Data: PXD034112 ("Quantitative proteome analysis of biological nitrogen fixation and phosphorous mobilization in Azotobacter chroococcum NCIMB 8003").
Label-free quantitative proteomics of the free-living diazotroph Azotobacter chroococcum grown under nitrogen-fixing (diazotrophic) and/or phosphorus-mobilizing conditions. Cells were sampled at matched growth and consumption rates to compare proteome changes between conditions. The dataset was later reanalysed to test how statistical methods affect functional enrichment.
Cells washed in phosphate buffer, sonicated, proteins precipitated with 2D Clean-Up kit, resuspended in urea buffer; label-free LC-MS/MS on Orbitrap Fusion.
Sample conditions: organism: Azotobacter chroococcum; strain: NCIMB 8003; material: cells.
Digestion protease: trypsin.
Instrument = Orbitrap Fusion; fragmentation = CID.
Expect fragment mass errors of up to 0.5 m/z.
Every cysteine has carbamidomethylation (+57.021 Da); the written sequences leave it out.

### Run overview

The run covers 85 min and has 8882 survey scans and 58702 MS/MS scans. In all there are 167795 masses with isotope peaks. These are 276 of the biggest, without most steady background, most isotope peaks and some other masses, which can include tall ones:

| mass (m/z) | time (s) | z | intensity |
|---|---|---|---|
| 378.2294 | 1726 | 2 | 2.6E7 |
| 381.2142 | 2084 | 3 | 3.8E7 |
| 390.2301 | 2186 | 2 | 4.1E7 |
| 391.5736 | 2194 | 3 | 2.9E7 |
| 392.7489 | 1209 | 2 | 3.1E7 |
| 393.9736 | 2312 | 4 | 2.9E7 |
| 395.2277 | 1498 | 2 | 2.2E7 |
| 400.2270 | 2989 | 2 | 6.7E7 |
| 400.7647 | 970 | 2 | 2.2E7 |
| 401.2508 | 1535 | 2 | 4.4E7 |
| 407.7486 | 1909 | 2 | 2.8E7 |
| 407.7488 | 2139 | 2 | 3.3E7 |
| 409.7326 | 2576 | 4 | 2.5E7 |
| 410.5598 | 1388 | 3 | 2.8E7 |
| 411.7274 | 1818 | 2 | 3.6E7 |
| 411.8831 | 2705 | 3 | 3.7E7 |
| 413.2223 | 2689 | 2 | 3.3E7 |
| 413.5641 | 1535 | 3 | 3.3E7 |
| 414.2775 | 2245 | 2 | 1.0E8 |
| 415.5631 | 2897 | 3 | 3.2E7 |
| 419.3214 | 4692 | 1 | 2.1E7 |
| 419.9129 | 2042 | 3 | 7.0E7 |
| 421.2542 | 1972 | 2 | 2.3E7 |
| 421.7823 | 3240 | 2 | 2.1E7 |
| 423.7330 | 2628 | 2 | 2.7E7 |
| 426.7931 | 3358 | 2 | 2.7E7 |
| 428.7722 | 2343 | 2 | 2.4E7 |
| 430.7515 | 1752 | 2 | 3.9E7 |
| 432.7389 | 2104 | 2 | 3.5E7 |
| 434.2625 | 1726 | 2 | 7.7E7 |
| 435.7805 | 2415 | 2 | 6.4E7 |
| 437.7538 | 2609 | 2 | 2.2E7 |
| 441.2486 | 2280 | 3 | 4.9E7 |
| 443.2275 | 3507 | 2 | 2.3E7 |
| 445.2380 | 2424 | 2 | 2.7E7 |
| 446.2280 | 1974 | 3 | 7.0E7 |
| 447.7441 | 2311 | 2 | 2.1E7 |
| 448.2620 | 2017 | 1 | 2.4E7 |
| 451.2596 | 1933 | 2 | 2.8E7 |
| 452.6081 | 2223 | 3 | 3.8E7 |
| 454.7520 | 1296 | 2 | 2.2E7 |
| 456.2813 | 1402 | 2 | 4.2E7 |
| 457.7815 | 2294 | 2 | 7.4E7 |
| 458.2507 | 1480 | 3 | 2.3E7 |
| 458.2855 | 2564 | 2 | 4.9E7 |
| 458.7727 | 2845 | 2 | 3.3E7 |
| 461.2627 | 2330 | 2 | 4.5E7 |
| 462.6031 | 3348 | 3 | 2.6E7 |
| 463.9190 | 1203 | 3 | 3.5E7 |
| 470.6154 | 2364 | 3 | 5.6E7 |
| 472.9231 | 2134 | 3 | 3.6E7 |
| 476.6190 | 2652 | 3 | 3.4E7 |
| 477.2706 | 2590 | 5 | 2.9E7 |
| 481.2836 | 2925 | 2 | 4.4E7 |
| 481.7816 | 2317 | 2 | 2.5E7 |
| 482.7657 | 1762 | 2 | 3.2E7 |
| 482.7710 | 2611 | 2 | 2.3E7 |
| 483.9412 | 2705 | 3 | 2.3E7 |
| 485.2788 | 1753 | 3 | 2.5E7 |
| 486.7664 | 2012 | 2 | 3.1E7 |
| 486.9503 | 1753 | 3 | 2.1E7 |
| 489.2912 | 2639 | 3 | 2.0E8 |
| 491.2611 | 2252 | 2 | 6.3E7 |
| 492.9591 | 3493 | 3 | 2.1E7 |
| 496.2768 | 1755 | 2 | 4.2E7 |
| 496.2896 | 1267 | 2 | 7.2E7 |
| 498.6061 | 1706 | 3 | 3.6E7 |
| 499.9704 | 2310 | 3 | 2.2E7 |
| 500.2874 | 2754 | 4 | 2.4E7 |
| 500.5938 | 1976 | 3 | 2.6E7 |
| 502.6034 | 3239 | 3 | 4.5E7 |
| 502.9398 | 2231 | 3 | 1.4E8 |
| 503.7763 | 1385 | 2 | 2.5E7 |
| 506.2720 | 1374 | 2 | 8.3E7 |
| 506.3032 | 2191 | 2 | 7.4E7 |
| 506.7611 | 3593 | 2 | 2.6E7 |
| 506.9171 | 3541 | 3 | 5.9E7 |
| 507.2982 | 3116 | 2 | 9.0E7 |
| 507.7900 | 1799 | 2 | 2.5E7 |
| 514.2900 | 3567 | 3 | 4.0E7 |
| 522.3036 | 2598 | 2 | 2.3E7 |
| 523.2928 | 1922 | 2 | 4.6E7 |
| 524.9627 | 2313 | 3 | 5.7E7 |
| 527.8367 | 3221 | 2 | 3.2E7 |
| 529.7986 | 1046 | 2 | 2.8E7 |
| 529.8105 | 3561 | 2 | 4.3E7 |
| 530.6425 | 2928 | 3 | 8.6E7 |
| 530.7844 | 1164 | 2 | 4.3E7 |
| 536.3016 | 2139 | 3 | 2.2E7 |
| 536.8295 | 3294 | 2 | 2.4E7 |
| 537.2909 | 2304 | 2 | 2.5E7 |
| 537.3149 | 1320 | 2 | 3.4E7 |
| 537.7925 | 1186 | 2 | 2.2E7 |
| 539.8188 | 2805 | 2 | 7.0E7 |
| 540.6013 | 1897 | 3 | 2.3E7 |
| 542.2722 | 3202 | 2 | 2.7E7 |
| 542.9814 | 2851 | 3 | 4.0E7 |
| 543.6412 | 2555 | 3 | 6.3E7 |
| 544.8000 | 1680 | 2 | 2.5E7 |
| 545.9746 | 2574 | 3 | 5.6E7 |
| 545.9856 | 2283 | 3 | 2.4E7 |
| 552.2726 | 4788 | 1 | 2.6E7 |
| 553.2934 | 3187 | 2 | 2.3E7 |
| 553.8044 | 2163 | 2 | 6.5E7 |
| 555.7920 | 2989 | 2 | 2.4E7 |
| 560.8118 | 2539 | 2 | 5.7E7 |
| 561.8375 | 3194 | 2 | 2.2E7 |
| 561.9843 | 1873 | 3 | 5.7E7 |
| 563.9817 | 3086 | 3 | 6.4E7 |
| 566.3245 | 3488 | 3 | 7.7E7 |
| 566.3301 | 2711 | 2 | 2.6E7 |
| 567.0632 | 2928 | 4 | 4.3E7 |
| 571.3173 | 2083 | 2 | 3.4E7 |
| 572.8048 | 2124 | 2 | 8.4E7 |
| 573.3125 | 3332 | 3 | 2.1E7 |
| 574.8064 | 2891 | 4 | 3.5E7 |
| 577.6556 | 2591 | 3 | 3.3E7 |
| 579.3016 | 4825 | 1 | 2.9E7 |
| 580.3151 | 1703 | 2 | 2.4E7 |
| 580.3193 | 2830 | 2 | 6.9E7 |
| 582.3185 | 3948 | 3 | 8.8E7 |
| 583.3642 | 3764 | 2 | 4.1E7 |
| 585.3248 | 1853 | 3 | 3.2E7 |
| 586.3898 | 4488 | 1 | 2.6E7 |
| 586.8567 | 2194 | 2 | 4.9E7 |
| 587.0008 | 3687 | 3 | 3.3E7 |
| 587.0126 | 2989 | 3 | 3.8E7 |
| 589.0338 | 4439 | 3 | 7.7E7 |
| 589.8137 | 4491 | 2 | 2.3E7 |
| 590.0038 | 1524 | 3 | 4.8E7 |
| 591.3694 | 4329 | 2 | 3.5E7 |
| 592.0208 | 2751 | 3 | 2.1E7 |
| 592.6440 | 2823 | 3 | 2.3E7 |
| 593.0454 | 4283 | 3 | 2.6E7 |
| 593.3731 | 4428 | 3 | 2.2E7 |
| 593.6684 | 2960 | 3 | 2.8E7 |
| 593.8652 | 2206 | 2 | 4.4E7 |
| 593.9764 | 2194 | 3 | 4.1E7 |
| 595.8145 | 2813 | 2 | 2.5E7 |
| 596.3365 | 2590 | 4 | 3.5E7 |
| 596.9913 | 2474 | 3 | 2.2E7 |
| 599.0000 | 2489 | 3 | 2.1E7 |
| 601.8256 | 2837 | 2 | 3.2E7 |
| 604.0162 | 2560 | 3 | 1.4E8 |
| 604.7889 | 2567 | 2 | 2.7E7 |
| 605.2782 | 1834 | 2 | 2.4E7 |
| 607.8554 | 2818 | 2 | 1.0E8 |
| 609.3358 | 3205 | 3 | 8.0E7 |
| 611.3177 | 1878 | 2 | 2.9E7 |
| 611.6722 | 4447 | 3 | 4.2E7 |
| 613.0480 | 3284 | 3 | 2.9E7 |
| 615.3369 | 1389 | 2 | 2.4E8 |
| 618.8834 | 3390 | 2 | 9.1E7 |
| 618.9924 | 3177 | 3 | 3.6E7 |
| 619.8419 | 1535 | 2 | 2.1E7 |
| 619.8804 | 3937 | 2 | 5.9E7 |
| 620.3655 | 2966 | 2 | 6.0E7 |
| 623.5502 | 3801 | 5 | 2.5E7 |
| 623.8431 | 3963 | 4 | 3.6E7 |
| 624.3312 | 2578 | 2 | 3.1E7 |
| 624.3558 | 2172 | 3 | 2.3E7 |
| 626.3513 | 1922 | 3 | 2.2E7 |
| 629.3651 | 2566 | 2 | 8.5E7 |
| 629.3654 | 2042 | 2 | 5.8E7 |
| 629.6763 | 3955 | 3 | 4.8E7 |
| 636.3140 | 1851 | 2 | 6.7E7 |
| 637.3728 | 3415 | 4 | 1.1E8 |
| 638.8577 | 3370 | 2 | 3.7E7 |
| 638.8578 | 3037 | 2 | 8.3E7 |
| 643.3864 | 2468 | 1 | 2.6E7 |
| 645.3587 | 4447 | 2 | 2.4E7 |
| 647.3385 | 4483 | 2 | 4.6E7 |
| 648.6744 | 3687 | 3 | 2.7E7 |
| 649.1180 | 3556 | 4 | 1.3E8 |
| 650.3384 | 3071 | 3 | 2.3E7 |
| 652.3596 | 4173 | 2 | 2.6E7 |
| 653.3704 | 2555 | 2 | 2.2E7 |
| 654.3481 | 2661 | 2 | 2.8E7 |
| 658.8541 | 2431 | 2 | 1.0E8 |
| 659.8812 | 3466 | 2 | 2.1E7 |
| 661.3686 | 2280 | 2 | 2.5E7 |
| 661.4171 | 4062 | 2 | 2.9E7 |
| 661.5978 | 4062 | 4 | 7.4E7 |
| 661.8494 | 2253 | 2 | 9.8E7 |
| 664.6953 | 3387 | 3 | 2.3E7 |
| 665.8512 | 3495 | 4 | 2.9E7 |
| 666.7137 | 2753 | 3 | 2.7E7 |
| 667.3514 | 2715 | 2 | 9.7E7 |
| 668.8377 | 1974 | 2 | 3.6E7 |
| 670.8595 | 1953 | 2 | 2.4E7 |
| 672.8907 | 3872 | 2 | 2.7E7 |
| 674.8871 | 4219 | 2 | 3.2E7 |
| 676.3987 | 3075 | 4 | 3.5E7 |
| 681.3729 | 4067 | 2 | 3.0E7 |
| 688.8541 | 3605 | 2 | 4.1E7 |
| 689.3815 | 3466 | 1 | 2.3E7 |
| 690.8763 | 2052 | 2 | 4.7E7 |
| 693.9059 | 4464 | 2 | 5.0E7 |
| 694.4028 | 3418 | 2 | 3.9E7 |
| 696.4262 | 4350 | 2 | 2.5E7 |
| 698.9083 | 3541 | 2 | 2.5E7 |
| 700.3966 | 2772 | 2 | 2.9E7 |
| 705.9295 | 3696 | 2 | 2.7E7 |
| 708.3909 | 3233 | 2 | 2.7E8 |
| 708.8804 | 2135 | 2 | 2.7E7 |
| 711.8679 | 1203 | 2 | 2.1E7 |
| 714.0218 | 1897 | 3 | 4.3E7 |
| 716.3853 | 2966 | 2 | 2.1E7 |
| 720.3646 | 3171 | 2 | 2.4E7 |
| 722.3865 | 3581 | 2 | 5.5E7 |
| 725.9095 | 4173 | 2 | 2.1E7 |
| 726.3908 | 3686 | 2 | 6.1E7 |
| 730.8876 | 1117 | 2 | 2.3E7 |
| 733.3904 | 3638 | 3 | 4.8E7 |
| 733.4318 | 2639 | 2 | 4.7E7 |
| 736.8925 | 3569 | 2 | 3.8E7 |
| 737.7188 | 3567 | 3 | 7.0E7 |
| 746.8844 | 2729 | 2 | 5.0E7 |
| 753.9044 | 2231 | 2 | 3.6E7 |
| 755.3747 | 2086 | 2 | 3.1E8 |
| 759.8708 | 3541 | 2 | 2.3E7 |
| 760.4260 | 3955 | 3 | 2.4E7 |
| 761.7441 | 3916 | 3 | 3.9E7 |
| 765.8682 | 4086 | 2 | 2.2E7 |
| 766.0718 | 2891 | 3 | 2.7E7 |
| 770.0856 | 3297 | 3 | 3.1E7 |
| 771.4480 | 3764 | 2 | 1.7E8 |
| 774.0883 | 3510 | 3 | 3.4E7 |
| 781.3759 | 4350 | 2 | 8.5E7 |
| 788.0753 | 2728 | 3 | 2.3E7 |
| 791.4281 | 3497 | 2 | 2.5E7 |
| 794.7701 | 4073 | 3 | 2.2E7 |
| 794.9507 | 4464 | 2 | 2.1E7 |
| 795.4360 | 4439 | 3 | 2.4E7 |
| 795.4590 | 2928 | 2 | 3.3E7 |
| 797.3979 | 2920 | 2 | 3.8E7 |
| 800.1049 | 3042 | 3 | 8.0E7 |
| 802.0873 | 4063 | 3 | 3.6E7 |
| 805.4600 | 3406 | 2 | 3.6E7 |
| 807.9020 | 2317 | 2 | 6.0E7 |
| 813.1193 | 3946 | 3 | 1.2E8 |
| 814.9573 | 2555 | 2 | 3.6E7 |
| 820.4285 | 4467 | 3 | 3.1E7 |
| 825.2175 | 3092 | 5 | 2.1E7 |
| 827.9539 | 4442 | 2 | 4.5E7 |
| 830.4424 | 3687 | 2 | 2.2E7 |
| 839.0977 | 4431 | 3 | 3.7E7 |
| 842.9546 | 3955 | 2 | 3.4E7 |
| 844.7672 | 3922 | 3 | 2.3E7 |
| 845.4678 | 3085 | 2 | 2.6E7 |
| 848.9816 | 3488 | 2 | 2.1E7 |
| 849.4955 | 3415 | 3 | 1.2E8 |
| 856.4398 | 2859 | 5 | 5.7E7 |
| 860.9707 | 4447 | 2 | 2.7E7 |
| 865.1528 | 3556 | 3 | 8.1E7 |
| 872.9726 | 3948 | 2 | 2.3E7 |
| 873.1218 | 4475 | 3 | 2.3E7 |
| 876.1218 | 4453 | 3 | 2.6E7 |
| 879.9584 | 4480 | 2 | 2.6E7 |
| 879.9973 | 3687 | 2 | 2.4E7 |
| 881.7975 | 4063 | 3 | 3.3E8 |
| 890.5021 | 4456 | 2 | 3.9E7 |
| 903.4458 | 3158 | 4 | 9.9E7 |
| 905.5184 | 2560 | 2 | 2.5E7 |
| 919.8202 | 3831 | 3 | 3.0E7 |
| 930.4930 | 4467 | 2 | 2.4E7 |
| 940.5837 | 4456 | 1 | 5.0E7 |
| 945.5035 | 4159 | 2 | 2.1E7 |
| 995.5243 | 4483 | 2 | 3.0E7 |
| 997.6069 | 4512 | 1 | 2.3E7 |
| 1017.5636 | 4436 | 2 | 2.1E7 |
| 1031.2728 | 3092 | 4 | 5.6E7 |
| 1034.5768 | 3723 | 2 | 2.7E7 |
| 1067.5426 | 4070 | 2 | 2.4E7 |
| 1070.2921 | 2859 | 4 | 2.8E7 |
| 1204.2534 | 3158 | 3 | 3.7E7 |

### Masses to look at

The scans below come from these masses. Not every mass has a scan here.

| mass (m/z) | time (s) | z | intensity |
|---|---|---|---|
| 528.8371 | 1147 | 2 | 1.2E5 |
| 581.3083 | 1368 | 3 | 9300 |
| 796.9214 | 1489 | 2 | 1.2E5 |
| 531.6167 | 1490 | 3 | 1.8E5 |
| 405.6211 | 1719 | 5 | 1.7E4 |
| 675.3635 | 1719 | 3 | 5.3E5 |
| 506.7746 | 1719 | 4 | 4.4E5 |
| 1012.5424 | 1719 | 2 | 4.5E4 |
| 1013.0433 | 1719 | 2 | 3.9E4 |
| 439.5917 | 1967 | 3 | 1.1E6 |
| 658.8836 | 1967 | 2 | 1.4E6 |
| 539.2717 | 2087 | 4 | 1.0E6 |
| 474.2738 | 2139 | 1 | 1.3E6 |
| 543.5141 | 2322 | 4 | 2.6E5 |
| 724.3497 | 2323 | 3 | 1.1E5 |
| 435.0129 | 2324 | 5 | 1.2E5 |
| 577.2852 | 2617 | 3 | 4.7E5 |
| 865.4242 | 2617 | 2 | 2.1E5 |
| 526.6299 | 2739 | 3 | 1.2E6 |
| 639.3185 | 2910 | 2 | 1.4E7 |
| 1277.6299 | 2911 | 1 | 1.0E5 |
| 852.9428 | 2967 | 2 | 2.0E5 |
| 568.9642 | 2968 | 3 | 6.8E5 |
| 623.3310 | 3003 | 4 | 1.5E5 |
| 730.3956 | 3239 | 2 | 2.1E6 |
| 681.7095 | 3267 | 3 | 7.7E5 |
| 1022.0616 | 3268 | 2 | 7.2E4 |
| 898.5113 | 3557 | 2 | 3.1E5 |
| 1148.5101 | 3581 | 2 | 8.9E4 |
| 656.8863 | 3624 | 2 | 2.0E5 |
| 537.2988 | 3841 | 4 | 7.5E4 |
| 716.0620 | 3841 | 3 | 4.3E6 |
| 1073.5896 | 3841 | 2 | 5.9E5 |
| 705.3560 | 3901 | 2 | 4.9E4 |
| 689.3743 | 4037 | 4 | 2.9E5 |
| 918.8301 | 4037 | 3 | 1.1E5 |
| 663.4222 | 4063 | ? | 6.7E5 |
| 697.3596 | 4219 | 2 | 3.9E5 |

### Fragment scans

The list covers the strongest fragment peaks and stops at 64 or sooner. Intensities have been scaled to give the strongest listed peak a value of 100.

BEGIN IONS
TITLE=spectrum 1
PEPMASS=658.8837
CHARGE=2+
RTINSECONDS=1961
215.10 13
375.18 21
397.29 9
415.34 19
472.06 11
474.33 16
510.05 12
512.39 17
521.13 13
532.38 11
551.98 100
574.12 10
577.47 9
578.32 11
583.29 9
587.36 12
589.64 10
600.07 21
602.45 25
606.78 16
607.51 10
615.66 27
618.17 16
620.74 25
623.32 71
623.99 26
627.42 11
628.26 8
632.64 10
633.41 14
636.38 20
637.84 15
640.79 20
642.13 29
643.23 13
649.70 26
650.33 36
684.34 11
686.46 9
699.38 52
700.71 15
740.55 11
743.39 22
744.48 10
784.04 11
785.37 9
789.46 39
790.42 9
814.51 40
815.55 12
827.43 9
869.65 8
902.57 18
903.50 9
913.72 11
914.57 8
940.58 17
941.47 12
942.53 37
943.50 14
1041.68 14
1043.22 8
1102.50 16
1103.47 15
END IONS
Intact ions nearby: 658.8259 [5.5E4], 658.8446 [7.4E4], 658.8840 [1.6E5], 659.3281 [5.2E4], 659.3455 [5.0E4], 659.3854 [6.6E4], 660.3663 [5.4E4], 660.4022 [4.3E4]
Candidates:
- TLAEIKEKQIGS | very high
Peaks accounted for:
- 215.10: b2
- 397.29: b4-H2O
- 415.34: b4
- 532.38: y5
- 551.98: y10++
- 650.33: precursor-H2O++
- 785.37: b7
- 789.46: y7
- 790.42: y7 iso1
- 902.57: y8
- 903.50: y8 iso1
- 913.72: b8
- 1041.68: b9
- 1102.50: y10

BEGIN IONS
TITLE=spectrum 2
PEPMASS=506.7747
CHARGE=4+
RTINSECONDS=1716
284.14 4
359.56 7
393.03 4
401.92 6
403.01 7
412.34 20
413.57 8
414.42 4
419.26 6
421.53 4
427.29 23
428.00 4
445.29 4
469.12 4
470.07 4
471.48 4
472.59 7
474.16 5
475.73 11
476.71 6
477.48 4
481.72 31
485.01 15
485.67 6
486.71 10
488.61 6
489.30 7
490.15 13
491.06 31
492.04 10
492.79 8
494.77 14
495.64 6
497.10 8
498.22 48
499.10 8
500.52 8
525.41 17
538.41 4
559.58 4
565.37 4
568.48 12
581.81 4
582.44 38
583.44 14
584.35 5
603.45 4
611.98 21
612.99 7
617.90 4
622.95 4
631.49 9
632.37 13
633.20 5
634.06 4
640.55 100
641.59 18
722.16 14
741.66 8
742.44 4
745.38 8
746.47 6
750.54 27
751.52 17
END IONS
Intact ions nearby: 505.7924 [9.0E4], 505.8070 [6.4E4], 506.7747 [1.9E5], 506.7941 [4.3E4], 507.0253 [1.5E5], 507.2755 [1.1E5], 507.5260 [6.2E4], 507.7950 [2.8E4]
Candidates:
- KVAIIGYGSQGHAHACNLK | very high
Peaks accounted for:
- 412.34: b4
- 475.73: y8++ or y13-H2O+++
- 481.72: y13+++
- 525.41: b5
- 568.48: y10++
- 582.44: b6
- 583.44: b6 iso1
- 611.98: y11++
- 640.55: y12++
- 722.16: y13++
- 745.38: b7
- 750.54: y14++

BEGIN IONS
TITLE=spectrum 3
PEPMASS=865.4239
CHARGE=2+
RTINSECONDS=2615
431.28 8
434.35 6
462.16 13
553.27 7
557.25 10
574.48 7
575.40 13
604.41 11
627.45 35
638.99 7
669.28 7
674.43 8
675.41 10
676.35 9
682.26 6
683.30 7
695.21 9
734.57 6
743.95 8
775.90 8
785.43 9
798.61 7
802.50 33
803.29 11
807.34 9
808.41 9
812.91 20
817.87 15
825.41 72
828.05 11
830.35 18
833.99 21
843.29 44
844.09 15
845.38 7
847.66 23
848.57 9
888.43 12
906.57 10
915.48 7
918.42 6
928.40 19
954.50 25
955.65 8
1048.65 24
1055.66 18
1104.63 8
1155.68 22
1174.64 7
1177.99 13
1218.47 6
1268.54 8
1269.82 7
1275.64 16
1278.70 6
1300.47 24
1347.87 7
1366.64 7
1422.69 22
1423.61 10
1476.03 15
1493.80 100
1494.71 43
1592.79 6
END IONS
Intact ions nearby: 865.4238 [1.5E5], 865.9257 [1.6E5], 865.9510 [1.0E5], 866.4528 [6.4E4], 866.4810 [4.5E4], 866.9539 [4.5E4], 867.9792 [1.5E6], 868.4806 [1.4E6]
Candidates:
- HVAGSTEMDQVLTEGR | very high
Peaks accounted for:
- 434.35: b5-H2O
- 462.16: y4
- 553.27: b6
- 575.40: y5
- 674.43: y6
- 682.26: b7
- 683.30: y12++
- 785.43: y7-NH3 or a8
- 802.50: y7
- 928.40: b9
- 1048.65: y9
- 1155.68: b11
- 1268.54: b12
- 1278.70: y11
- 1347.87: y12-H2O
- 1422.69: y13
- 1423.61: y13 iso1
- 1493.80: y14
- 1494.71: y14 iso1
- 1592.79: y15

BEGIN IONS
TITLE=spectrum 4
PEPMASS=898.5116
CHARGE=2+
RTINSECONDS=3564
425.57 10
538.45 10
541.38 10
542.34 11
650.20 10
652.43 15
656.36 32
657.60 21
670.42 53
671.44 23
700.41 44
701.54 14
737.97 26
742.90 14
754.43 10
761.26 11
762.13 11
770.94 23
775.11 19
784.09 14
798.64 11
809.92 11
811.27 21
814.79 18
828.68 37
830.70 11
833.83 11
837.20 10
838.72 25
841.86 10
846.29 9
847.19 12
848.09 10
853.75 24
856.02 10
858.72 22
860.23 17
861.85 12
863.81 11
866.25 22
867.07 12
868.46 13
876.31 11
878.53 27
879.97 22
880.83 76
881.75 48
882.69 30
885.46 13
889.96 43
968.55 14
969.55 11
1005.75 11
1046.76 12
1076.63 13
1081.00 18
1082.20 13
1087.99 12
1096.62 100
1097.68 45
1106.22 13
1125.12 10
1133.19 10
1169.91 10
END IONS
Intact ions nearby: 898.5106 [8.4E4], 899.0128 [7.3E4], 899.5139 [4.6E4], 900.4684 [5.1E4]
Candidates:
- AREAIDKALQPLLQET | moderate
Peaks accounted for:
- 541.38: b5
- 656.36: b6
- 700.41: y6
- 701.54: y6 iso1
- 828.68: y7
- 968.55: b9
- 969.55: b9 iso1
- 1096.62: b10
- 1097.68: b10 iso1

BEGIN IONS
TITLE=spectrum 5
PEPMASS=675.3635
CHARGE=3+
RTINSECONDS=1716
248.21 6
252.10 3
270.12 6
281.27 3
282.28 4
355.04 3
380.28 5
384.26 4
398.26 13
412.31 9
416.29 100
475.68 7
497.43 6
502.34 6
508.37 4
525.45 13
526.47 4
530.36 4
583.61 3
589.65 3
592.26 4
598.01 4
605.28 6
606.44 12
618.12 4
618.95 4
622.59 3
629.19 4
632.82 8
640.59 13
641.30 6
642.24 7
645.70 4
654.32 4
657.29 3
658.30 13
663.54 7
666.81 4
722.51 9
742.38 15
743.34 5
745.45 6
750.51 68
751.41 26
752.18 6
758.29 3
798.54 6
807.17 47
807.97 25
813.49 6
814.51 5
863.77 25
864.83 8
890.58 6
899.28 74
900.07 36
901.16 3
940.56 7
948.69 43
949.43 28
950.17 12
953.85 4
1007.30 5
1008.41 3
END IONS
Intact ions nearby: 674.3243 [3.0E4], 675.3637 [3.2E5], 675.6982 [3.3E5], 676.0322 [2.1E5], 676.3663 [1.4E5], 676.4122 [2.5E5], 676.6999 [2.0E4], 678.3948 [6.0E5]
Same neutral mass as scan 2, in a different charge state and at about the same time. Recurring here: that scan's b4, b5, b7, y12++ and y14++.
Candidates:
- KVAIIGYGSQGHAHACNLK | very high
Peaks accounted for:
- 412.31: b4
- 508.37: b5-NH3
- 525.45: b5
- 526.47: b5 iso1
- 605.28: y5
- 606.44: b12++
- 640.59: y12++
- 742.38: y6
- 743.34: y6 iso1
- 745.45: b7
- 750.51: y14++
- 807.17: y15++
- 813.49: y7
- 863.77: y16++
- 899.28: y17++
- 948.69: y18++

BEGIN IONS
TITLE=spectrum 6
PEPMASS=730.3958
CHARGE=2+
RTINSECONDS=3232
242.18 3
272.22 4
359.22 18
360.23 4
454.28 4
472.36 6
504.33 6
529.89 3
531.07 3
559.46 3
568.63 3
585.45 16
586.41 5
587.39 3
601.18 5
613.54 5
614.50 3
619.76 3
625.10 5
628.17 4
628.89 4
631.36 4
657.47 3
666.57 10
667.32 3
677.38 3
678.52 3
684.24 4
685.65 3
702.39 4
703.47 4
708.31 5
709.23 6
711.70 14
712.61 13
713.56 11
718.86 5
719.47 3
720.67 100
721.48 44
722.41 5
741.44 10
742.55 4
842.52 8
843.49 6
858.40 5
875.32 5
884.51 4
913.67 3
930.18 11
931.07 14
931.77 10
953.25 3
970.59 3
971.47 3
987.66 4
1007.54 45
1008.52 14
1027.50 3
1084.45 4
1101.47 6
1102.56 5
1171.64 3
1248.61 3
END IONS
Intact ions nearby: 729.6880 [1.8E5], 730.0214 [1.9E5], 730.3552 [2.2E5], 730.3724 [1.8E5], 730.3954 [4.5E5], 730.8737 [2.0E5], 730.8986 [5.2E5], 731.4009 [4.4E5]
Candidates:
- GFGGNNATGVLLSPR | very high
Peaks accounted for:
- 272.22: y2
- 359.22: y3
- 360.23: y3 iso1
- 454.28: y4-H2O
- 472.36: y4
- 585.45: y5
- 586.41: y5 iso1
- 601.18: b7-NH3
- 666.57: y6-H2O
- 719.47: b8
- 741.44: y7
- 742.55: y7 iso1
- 842.52: y8
- 843.49: y8 iso1
- 858.40: b10-NH3
- 875.32: b10
- 913.67: y9
- 970.59: b11-H2O
- 971.47: b11-NH3
- 1027.50: y10
- 1084.45: b12-NH3
- 1101.47: b12
- 1171.64: b13-NH3

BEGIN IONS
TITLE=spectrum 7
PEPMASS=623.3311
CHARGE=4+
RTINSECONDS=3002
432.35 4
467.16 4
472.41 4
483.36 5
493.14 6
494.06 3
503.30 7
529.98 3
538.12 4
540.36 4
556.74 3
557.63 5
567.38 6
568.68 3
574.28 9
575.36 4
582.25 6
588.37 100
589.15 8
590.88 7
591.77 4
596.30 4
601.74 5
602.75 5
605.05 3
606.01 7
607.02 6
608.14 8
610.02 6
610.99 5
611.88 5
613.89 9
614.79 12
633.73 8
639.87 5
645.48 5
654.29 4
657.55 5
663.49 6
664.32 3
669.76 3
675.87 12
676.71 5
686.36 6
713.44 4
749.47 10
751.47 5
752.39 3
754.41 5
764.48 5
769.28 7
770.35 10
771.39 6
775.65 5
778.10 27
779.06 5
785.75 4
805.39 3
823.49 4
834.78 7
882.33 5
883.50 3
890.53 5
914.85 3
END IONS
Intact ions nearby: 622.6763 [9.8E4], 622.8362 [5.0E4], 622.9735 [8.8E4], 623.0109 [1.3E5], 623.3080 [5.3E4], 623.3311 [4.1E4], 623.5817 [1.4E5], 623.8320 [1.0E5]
Candidates:
- HTDLPVCIGFGIRSPEHAASVAR | very high
Peaks accounted for:
- 432.35: y4
- 467.16: b4
- 503.30: y5
- 574.28: y6
- 575.36: y6 iso1
- 588.37: b16-H2O+++ or b16-NH3+++
- 675.87: y13++
- 749.47: y14++
- 778.10: y15++

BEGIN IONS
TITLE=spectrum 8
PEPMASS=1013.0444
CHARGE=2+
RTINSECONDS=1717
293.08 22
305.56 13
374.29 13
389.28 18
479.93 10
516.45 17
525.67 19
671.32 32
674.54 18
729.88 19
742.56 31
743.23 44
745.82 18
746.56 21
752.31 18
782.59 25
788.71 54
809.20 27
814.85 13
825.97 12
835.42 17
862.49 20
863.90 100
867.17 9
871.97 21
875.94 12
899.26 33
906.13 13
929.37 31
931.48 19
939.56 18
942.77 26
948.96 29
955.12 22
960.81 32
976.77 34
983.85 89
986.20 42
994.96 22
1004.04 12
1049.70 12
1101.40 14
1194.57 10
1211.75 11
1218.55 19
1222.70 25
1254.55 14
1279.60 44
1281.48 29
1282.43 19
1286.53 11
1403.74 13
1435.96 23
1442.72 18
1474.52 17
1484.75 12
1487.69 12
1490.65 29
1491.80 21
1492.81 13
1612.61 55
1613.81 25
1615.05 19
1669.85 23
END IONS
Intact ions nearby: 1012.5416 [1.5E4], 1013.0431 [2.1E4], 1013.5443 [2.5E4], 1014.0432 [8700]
Candidates:
- KVAIIGYGSQGHAHACNLK at M+1 | very high
Peaks accounted for:
- 374.29: y3
- 742.56: y6
- 825.97: b16++
- 863.90: y16++
- 899.26: y17++
- 939.56: b18++ or y18-H2O++
- 1194.57: b12-NH3
- 1211.75: b12
- 1222.70: y11
- 1279.60: y12
- 1442.72: y13
- 1490.65: b15
- 1491.80: b15 iso1
- 1612.61: y15

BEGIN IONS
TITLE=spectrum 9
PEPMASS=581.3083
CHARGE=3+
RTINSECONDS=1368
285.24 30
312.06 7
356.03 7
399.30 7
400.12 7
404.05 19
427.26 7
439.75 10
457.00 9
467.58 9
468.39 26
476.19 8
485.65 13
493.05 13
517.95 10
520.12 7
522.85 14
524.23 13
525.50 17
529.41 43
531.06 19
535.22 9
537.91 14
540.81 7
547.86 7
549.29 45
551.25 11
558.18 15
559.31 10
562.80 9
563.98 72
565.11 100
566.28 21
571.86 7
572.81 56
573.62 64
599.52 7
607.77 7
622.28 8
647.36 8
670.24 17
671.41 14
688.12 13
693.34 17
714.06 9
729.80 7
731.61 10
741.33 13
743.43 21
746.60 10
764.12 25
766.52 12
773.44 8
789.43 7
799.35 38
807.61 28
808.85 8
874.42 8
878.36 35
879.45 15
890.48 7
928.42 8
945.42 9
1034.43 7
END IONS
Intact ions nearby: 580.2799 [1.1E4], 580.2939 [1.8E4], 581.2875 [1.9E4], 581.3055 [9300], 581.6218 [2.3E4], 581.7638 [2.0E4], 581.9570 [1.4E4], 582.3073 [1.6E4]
Candidates: not identified

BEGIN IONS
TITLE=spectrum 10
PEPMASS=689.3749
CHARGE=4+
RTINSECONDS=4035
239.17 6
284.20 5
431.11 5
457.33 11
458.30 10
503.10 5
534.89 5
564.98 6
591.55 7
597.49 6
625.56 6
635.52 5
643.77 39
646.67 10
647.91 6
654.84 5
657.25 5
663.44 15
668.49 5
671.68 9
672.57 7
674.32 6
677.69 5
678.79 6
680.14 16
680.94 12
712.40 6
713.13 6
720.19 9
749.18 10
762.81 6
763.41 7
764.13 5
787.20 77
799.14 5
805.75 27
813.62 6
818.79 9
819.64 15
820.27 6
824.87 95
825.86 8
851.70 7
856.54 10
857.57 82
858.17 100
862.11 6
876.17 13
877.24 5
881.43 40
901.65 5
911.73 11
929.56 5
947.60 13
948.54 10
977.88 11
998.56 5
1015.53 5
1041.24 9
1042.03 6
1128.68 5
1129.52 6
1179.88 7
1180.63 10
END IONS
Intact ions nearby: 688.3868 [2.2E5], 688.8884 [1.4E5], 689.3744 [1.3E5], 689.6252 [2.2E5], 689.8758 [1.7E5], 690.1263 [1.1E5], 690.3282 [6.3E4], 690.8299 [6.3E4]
Candidates:
- IAVLNYQMALLESDAAKKYAVDAEK | very high
Peaks accounted for:
- 284.20: b3
- 597.49: y11++
- 654.84: y12++
- 671.68: b12-H2O++
- 674.32: b6
- 680.14: b12++
- 762.81: y14++
- 787.20: y21+++
- 819.64: y15++
- 824.87: y22+++
- 857.57: y23+++
- 876.17: y16++
- 881.43: y24+++
- 911.73: y17++
- 1041.24: y19++
- 1179.88: y21++

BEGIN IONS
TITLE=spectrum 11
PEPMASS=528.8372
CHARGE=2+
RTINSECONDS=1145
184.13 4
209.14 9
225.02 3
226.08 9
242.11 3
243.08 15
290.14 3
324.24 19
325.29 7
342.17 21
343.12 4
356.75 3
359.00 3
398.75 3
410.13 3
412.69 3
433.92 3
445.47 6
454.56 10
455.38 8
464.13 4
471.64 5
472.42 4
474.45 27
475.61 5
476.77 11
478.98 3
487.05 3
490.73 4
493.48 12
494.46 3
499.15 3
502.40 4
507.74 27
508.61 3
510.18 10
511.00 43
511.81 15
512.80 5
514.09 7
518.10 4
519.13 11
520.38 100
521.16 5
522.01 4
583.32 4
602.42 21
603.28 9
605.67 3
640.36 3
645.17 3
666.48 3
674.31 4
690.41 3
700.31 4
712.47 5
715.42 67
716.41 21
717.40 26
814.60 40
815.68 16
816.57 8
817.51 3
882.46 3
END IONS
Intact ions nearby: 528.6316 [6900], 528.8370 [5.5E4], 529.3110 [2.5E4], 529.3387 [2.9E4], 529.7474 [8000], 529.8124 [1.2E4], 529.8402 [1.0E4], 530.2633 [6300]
Candidates:
- NKVIKEVAR | very high
Peaks accounted for:
- 226.08: b2-NH3
- 243.08: b2
- 324.24: b3-H2O
- 342.17: b3
- 474.45: y4
- 475.61: y4 iso1
- 583.32: b5
- 602.42: y5
- 603.28: y5 iso1
- 712.47: b6
- 715.42: y6
- 716.41: y6 iso1
- 814.60: y7
- 815.68: y7 iso1
- 882.46: b8

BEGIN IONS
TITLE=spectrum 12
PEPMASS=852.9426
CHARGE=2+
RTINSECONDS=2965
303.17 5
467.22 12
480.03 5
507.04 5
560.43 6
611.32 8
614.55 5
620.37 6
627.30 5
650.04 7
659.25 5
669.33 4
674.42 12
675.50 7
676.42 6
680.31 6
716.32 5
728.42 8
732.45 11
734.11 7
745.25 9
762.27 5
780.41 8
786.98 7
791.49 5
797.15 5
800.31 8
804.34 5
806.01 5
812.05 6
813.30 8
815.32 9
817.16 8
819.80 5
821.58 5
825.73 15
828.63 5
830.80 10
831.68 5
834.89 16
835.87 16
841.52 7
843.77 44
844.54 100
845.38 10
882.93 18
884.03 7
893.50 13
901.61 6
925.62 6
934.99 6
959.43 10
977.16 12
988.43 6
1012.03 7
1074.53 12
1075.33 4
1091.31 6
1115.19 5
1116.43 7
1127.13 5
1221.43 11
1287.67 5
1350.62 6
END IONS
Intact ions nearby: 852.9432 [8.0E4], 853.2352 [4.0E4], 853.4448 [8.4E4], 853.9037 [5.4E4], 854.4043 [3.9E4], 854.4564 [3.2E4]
Candidates:
- QLLEFDDVANEQRK | very high
Peaks accounted for:
- 303.17: y2
- 467.22: b4-NH3
- 560.43: y4
- 611.32: y10++
- 674.42: y5
- 675.50: y5 iso1
- 728.42: b6-H2O or y6-NH3
- 732.45: y12++
- 745.25: y6
- 843.77: precursor-H2O++
- 844.54: y7
- 845.38: y7 iso1
- 959.43: y8
- 1074.53: y9
- 1075.33: y9 iso1
- 1221.43: y10
- 1350.62: y11

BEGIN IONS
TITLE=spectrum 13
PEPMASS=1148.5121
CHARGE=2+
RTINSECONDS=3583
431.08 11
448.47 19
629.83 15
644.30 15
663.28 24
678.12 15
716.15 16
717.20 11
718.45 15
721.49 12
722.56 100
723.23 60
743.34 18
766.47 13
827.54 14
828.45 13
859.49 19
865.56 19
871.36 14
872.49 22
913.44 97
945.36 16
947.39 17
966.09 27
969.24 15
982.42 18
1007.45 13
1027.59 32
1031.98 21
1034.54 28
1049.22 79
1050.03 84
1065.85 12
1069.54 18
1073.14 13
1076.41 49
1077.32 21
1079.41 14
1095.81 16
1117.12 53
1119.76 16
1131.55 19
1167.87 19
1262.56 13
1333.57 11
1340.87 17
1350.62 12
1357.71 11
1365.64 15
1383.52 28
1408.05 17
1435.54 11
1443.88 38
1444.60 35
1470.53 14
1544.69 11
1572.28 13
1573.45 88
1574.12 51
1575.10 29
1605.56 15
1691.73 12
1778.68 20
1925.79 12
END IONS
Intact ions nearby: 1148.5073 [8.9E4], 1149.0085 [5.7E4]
Candidates:
- LEEFSQNDADAYSYSGALCR | high
Peaks accounted for:
- 448.47: y3
- 663.28: y6
- 913.44: y8
- 945.36: b8-H2O
- 1027.59: y18++
- 1034.54: b9
- 1076.41: y9
- 1077.32: y9 iso1
- 1131.55: b10-H2O
- 1262.56: y11
- 1333.57: y12
- 1365.64: b12-H2O
- 1383.52: b12
- 1470.53: b13
- 1544.69: y14-H2O

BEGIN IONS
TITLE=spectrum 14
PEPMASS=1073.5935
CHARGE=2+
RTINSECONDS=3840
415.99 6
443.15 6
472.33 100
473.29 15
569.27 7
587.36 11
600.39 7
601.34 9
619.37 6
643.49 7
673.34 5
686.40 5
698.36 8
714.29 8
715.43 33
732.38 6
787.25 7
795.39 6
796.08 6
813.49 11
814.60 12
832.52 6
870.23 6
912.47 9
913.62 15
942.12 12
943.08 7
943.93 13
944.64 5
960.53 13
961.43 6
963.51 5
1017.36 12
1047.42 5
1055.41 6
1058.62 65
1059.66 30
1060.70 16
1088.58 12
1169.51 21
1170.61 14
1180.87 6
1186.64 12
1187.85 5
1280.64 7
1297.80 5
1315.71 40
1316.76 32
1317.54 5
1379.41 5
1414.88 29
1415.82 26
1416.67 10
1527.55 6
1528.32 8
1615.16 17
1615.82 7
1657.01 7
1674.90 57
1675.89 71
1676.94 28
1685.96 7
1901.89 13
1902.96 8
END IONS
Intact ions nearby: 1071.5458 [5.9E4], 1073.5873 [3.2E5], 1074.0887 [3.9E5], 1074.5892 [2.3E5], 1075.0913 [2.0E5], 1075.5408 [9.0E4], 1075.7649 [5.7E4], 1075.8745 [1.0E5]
Candidates:
- FLAEASLVEQPFVKDPEVK | very high
Peaks accounted for:
- 443.15: b4-H2O
- 472.33: y4
- 473.29: y4 iso1
- 569.27: y5-H2O
- 587.36: y5
- 601.34: b6-H2O
- 619.37: b6
- 698.36: y6-NH3
- 714.29: b7-H2O
- 715.43: y6
- 732.38: b7
- 813.49: b8-H2O
- 814.60: y7
- 942.12: b17-H2O++
- 943.93: y17++
- 944.64: y8-NH3
- 960.53: b9
- 1058.62: y9
- 1059.66: y9 iso1
- 1088.58: b10
- 1186.64: y10
- 1297.80: y11-H2O
- 1315.71: y11
- 1316.76: y11 iso1
- 1414.88: y12
- 1415.82: y12 iso1
- 1657.01: b15-H2O
- 1674.90: b15
- 1675.89: b15 iso1
- 1685.96: y15

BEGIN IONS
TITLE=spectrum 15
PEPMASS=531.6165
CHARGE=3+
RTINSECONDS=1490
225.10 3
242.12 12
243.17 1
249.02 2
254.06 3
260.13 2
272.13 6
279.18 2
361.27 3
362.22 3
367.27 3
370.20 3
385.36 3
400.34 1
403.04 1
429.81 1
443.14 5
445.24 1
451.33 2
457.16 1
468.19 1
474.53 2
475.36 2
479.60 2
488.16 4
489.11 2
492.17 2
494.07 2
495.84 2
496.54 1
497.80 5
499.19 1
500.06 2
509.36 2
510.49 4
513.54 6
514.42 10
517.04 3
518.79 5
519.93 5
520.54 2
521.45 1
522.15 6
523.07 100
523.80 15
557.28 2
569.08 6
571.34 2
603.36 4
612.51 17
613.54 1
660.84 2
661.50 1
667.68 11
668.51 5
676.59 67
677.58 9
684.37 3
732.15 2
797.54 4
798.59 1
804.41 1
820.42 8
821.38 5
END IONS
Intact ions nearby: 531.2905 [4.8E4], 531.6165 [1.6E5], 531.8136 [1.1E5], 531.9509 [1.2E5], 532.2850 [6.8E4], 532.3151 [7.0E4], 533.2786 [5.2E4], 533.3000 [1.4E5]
Candidates:
- LQQSAAPQPDERPR | high
Peaks accounted for:
- 225.10: b2-NH3
- 242.12: b2
- 272.13: y2
- 370.20: b3
- 497.80: y8++
- 518.79: b10++
- 612.51: y11++
- 667.68: y12-H2O++ or y12-NH3++
- 676.59: y12++

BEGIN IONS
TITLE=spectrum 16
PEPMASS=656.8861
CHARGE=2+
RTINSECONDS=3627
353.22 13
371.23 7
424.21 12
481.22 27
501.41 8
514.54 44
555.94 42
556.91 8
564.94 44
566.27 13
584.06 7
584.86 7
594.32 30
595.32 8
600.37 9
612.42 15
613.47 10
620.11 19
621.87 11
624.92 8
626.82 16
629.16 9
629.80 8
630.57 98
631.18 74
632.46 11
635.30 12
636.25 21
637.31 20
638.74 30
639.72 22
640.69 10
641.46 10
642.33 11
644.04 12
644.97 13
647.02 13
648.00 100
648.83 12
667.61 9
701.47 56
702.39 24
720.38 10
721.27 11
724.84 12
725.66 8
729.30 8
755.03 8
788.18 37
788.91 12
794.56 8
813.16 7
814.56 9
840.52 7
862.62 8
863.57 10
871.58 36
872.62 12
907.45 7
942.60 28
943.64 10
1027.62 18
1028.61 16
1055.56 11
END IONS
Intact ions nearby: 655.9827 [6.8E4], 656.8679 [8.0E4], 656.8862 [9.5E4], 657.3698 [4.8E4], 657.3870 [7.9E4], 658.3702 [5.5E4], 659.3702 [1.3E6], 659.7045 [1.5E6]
Candidates:
- EQIAGIAEIQLK | very high
Peaks accounted for:
- 353.22: b3-H2O
- 424.21: b4-H2O
- 481.22: b5-H2O
- 501.41: y4
- 594.32: b6-H2O
- 612.42: b6
- 630.57: y5
- 648.00: precursor-H2O++
- 701.47: y6
- 702.39: y6 iso1
- 814.56: y7
- 871.58: y8
- 872.62: y8 iso1
- 907.45: b9-H2O
- 942.60: y9
- 943.64: y9 iso1
- 1055.56: y10

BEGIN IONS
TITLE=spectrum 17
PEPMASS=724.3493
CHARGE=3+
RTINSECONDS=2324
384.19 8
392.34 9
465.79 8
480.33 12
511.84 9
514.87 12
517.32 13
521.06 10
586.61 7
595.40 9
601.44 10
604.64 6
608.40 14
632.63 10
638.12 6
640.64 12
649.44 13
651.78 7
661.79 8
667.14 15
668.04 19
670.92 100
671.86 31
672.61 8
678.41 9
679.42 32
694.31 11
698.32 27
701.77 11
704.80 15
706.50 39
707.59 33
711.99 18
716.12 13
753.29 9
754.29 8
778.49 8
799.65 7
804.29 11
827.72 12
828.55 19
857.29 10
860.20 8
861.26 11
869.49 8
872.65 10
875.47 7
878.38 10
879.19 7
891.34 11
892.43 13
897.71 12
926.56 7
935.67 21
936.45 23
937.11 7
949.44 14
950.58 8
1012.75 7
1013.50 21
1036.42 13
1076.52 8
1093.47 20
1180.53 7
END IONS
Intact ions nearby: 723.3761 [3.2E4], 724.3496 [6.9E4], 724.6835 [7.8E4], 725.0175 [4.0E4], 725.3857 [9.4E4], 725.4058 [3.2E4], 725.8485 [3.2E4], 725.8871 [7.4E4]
Candidates:
- GDKDMQTVMHHMQDKLEK | very high
Peaks accounted for:
- 514.87: y8++
- 517.32: y4
- 640.64: b11++ or y10-NH3++
- 698.32: y11++
- 706.50: b12++
- 827.72: b14++
- 857.29: b8-H2O
- 869.49: y14-H2O++
- 875.47: b8
- 878.38: y14++
- 891.34: y7

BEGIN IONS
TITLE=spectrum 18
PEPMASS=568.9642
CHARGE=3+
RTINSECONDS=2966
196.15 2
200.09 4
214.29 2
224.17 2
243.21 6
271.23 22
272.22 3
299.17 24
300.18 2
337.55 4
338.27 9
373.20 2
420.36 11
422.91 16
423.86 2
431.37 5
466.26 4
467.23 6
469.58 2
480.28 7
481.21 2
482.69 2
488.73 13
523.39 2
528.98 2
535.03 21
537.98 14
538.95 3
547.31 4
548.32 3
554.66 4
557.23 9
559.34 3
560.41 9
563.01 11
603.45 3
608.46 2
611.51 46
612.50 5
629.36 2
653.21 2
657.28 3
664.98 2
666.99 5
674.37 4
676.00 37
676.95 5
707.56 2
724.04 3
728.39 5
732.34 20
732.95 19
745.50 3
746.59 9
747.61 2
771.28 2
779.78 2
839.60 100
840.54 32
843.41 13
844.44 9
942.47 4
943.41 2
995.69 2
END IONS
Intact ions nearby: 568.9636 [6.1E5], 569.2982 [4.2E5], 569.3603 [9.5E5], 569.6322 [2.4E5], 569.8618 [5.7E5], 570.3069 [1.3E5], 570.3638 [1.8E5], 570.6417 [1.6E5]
The same neutral mass as scan 12, in a different charge state and at about the same time. Shared peaks include that scan's y4, y5, y6, y10++ and y12++.
Candidates:
- QLLEFDDVANEQRK | very high
Peaks accounted for:
- 224.17: b2-H2O
- 422.91: y7++
- 466.26: b4-H2O
- 480.28: y8++
- 488.73: y12+++
- 537.98: y9++
- 560.41: y4
- 563.01: precursor-H2O+++
- 611.51: y10++
- 674.37: y5
- 676.00: y11++
- 732.34: y12++
- 745.50: y6
- 746.59: b6
- 747.61: b6 iso1
- 843.41: b7-H2O

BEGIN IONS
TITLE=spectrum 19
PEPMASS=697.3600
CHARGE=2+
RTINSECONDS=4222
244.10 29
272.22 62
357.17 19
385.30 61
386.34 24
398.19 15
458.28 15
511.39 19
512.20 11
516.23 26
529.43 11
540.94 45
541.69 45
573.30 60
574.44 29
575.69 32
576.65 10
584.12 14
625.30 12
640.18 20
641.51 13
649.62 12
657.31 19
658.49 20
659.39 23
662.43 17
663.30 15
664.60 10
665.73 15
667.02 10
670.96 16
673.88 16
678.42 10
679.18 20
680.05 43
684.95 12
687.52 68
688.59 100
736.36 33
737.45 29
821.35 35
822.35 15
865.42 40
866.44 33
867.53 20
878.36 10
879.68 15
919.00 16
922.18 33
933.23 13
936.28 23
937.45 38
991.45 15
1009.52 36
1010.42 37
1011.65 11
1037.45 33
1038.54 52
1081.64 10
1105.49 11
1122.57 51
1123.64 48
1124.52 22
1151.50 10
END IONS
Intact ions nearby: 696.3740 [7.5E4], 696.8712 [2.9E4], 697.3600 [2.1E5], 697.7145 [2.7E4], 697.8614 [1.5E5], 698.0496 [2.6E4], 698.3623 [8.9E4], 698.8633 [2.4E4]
Candidates:
- GWLTAEYGMLPR | very high
Peaks accounted for:
- 244.10: b2
- 272.22: y2
- 357.17: b3
- 385.30: y3
- 458.28: b4
- 516.23: y4
- 573.30: y5
- 574.44: y5 iso1
- 575.69: y10++
- 688.59: precursor-H2O++
- 736.36: y6
- 821.35: b7
- 822.35: b7 iso1
- 865.42: y7
- 878.36: b8
- 991.45: b9-H2O
- 1009.52: b9
- 1037.45: y9
- 1122.57: b10

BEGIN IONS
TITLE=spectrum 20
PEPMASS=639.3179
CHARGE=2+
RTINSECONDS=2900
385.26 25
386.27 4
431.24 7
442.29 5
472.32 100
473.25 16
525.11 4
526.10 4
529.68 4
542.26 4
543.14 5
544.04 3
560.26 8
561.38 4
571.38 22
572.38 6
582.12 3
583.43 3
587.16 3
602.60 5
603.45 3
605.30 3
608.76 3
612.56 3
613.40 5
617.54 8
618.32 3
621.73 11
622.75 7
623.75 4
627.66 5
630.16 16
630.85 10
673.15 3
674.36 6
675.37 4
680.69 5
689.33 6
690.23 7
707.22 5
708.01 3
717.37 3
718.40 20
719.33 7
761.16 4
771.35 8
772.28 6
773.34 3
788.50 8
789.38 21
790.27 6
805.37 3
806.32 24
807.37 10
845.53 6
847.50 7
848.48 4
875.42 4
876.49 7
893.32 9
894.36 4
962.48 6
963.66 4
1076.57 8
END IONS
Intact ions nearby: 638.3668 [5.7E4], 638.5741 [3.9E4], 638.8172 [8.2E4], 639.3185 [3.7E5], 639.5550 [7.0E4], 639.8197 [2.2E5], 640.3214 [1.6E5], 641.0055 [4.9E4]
Candidates:
- SNNDEFVSPLR | very high
Peaks accounted for:
- 385.26: y3
- 386.27: y3 iso1
- 431.24: b4
- 472.32: y4
- 473.25: y4 iso1
- 542.26: b5-H2O
- 543.14: b5-NH3
- 560.26: b5
- 571.38: y5
- 572.38: y5 iso1
- 630.16: precursor-H2O++
- 689.33: b6-H2O
- 690.23: b6-NH3
- 707.22: b6
- 718.40: y6
- 719.33: y6 iso1
- 789.38: b7-NH3
- 790.27: b7-NH3 iso1
- 806.32: b7
- 807.37: b7 iso1
- 847.50: y7
- 848.48: y7 iso1
- 875.42: b8-H2O
- 893.32: b8
- 894.36: b8 iso1
- 1076.57: y9

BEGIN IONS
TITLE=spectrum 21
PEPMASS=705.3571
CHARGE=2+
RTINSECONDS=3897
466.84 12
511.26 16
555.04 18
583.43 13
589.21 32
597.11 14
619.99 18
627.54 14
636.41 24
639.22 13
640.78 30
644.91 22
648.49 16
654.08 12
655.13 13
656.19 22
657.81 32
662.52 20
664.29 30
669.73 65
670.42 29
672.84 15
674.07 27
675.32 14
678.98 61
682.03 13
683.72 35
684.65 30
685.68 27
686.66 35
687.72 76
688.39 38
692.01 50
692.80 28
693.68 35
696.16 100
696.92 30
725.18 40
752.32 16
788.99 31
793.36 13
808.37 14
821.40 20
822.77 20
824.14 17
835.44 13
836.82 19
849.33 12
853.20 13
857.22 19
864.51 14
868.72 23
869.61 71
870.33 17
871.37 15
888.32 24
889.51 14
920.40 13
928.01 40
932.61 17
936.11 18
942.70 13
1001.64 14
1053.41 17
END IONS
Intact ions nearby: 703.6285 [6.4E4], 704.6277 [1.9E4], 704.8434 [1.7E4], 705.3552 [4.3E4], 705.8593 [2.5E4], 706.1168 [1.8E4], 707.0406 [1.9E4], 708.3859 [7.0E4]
Compared with scan 19, this peptide measures about 15.99 Da heavier. Shared peaks include scan 19's b7. Shifted by that mass: scan 19's y5 to 589.21, y6 to 752.32, y9 to 1053.41.
Candidates:
- GWLTAEYGM(ox)LPR | high
Peaks accounted for:
- 511.26: b5-H2O
- 589.21: y5
- 696.16: precursor-H2O++
- 752.32: y6
- 821.40: b7
- 1053.41: y9

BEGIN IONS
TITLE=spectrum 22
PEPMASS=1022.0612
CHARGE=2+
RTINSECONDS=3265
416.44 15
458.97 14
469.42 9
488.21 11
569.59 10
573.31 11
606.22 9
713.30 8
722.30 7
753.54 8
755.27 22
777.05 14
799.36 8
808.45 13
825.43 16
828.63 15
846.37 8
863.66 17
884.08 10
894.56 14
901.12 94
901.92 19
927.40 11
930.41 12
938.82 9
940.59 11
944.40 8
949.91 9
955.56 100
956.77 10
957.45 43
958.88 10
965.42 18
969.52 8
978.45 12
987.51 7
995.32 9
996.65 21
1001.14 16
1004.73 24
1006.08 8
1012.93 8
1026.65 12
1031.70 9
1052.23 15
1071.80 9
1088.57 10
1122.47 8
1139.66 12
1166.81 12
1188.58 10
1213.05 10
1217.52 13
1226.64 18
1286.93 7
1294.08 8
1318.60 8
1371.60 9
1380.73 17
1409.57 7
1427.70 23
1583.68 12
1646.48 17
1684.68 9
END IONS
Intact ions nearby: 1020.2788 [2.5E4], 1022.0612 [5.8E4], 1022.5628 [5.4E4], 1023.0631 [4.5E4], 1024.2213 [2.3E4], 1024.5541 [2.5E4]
Candidates:
- ELPEFNSSLAPSGQAVIRK | very high
Peaks accounted for:
- 416.44: y3
- 469.42: b4 or y9-H2O++
- 713.30: b6-NH3
- 753.54: y7-H2O
- 799.36: b7-H2O
- 901.12: y17++
- 955.56: y9
- 957.45: y18++
- 1012.93: precursor-H2O++
- 1026.65: y10
- 1088.57: b10
- 1122.47: y11-NH3
- 1139.66: y11
- 1226.64: y12
- 1409.57: y14-H2O
- 1427.70: y14

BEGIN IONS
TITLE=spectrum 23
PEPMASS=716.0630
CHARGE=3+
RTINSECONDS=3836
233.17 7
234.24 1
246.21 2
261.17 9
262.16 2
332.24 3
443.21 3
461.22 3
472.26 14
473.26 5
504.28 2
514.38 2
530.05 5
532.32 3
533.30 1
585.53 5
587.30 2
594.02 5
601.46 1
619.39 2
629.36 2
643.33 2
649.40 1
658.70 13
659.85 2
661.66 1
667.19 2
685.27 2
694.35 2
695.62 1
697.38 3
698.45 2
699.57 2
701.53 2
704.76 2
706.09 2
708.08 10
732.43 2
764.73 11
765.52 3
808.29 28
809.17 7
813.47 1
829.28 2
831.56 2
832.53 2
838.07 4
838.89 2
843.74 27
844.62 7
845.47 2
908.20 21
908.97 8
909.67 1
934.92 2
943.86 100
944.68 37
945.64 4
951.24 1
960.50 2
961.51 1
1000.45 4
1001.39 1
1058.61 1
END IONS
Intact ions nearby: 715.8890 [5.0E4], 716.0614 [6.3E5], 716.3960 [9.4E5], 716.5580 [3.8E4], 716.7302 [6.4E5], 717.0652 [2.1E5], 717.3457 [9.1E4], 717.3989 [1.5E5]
The same neutral mass as scan 14, at another charge and at about the same time. Recurring here: scan 14's y4, y5, y9 and y17++.
Candidates:
- FLAEASLVEQPFVKDPEVK | very high
Peaks accounted for:
- 233.17: a2
- 261.17: b2
- 332.24: b3
- 443.21: b4-H2O
- 461.22: b4
- 472.26: y4
- 473.26: y4 iso1
- 530.05: y9++
- 532.32: b5
- 533.30: b5 iso1
- 587.30: y5
- 594.02: y10++
- 658.70: y11++
- 697.38: y6-H2O
- 708.08: y12++
- 764.73: y13++
- 808.29: y14++
- 831.56: b8
- 838.07: b15++
- 843.74: y15++
- 908.20: y16++
- 943.86: y17++
- 1058.61: y9

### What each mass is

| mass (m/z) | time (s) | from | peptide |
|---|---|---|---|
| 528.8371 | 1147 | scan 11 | NKVIKEVAR |
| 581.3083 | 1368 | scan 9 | unknown |
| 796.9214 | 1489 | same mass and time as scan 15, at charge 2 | LQQSAAPQPDERPR |
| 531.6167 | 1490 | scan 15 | LQQSAAPQPDERPR |
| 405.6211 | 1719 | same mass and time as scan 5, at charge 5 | KVAIIGYGSQGHAHACNLK |
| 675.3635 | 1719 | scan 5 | KVAIIGYGSQGHAHACNLK |
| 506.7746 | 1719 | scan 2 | KVAIIGYGSQGHAHACNLK |
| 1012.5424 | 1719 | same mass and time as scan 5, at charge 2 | KVAIIGYGSQGHAHACNLK |
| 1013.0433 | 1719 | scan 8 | KVAIIGYGSQGHAHACNLK at M+1 |
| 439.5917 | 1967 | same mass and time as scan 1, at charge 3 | TLAEIKEKQIGS |
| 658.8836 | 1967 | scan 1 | TLAEIKEKQIGS |
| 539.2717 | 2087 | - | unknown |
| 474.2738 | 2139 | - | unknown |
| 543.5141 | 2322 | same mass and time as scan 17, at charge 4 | GDKDMQTVMHHMQDKLEK |
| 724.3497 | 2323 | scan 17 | GDKDMQTVMHHMQDKLEK |
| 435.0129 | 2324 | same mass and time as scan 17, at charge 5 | GDKDMQTVMHHMQDKLEK |
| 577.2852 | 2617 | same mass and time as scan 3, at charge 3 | HVAGSTEMDQVLTEGR |
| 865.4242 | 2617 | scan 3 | HVAGSTEMDQVLTEGR |
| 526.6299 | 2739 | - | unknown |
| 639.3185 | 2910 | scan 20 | SNNDEFVSPLR |
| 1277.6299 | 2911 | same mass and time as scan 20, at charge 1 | SNNDEFVSPLR |
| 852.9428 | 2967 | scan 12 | QLLEFDDVANEQRK |
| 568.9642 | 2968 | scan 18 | QLLEFDDVANEQRK |
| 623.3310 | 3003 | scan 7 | HTDLPVCIGFGIRSPEHAASVAR |
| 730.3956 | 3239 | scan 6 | GFGGNNATGVLLSPR |
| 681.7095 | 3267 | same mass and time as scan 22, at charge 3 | ELPEFNSSLAPSGQAVIRK |
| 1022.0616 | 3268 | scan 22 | ELPEFNSSLAPSGQAVIRK |
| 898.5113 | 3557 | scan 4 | AREAIDKALQPLLQET (uncertain) |
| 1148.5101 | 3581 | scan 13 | LEEFSQNDADAYSYSGALCR |
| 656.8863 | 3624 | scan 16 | EQIAGIAEIQLK |
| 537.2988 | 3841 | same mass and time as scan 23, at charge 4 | FLAEASLVEQPFVKDPEVK |
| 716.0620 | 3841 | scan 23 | FLAEASLVEQPFVKDPEVK |
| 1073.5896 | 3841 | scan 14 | FLAEASLVEQPFVKDPEVK |
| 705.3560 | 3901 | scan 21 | GWLTAEYGM(ox)LPR |
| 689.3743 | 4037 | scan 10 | IAVLNYQMALLESDAAKKYAVDAEK |
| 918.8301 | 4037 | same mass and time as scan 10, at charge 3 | IAVLNYQMALLESDAAKKYAVDAEK |
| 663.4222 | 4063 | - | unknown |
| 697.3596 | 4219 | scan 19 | GWLTAEYGMLPR |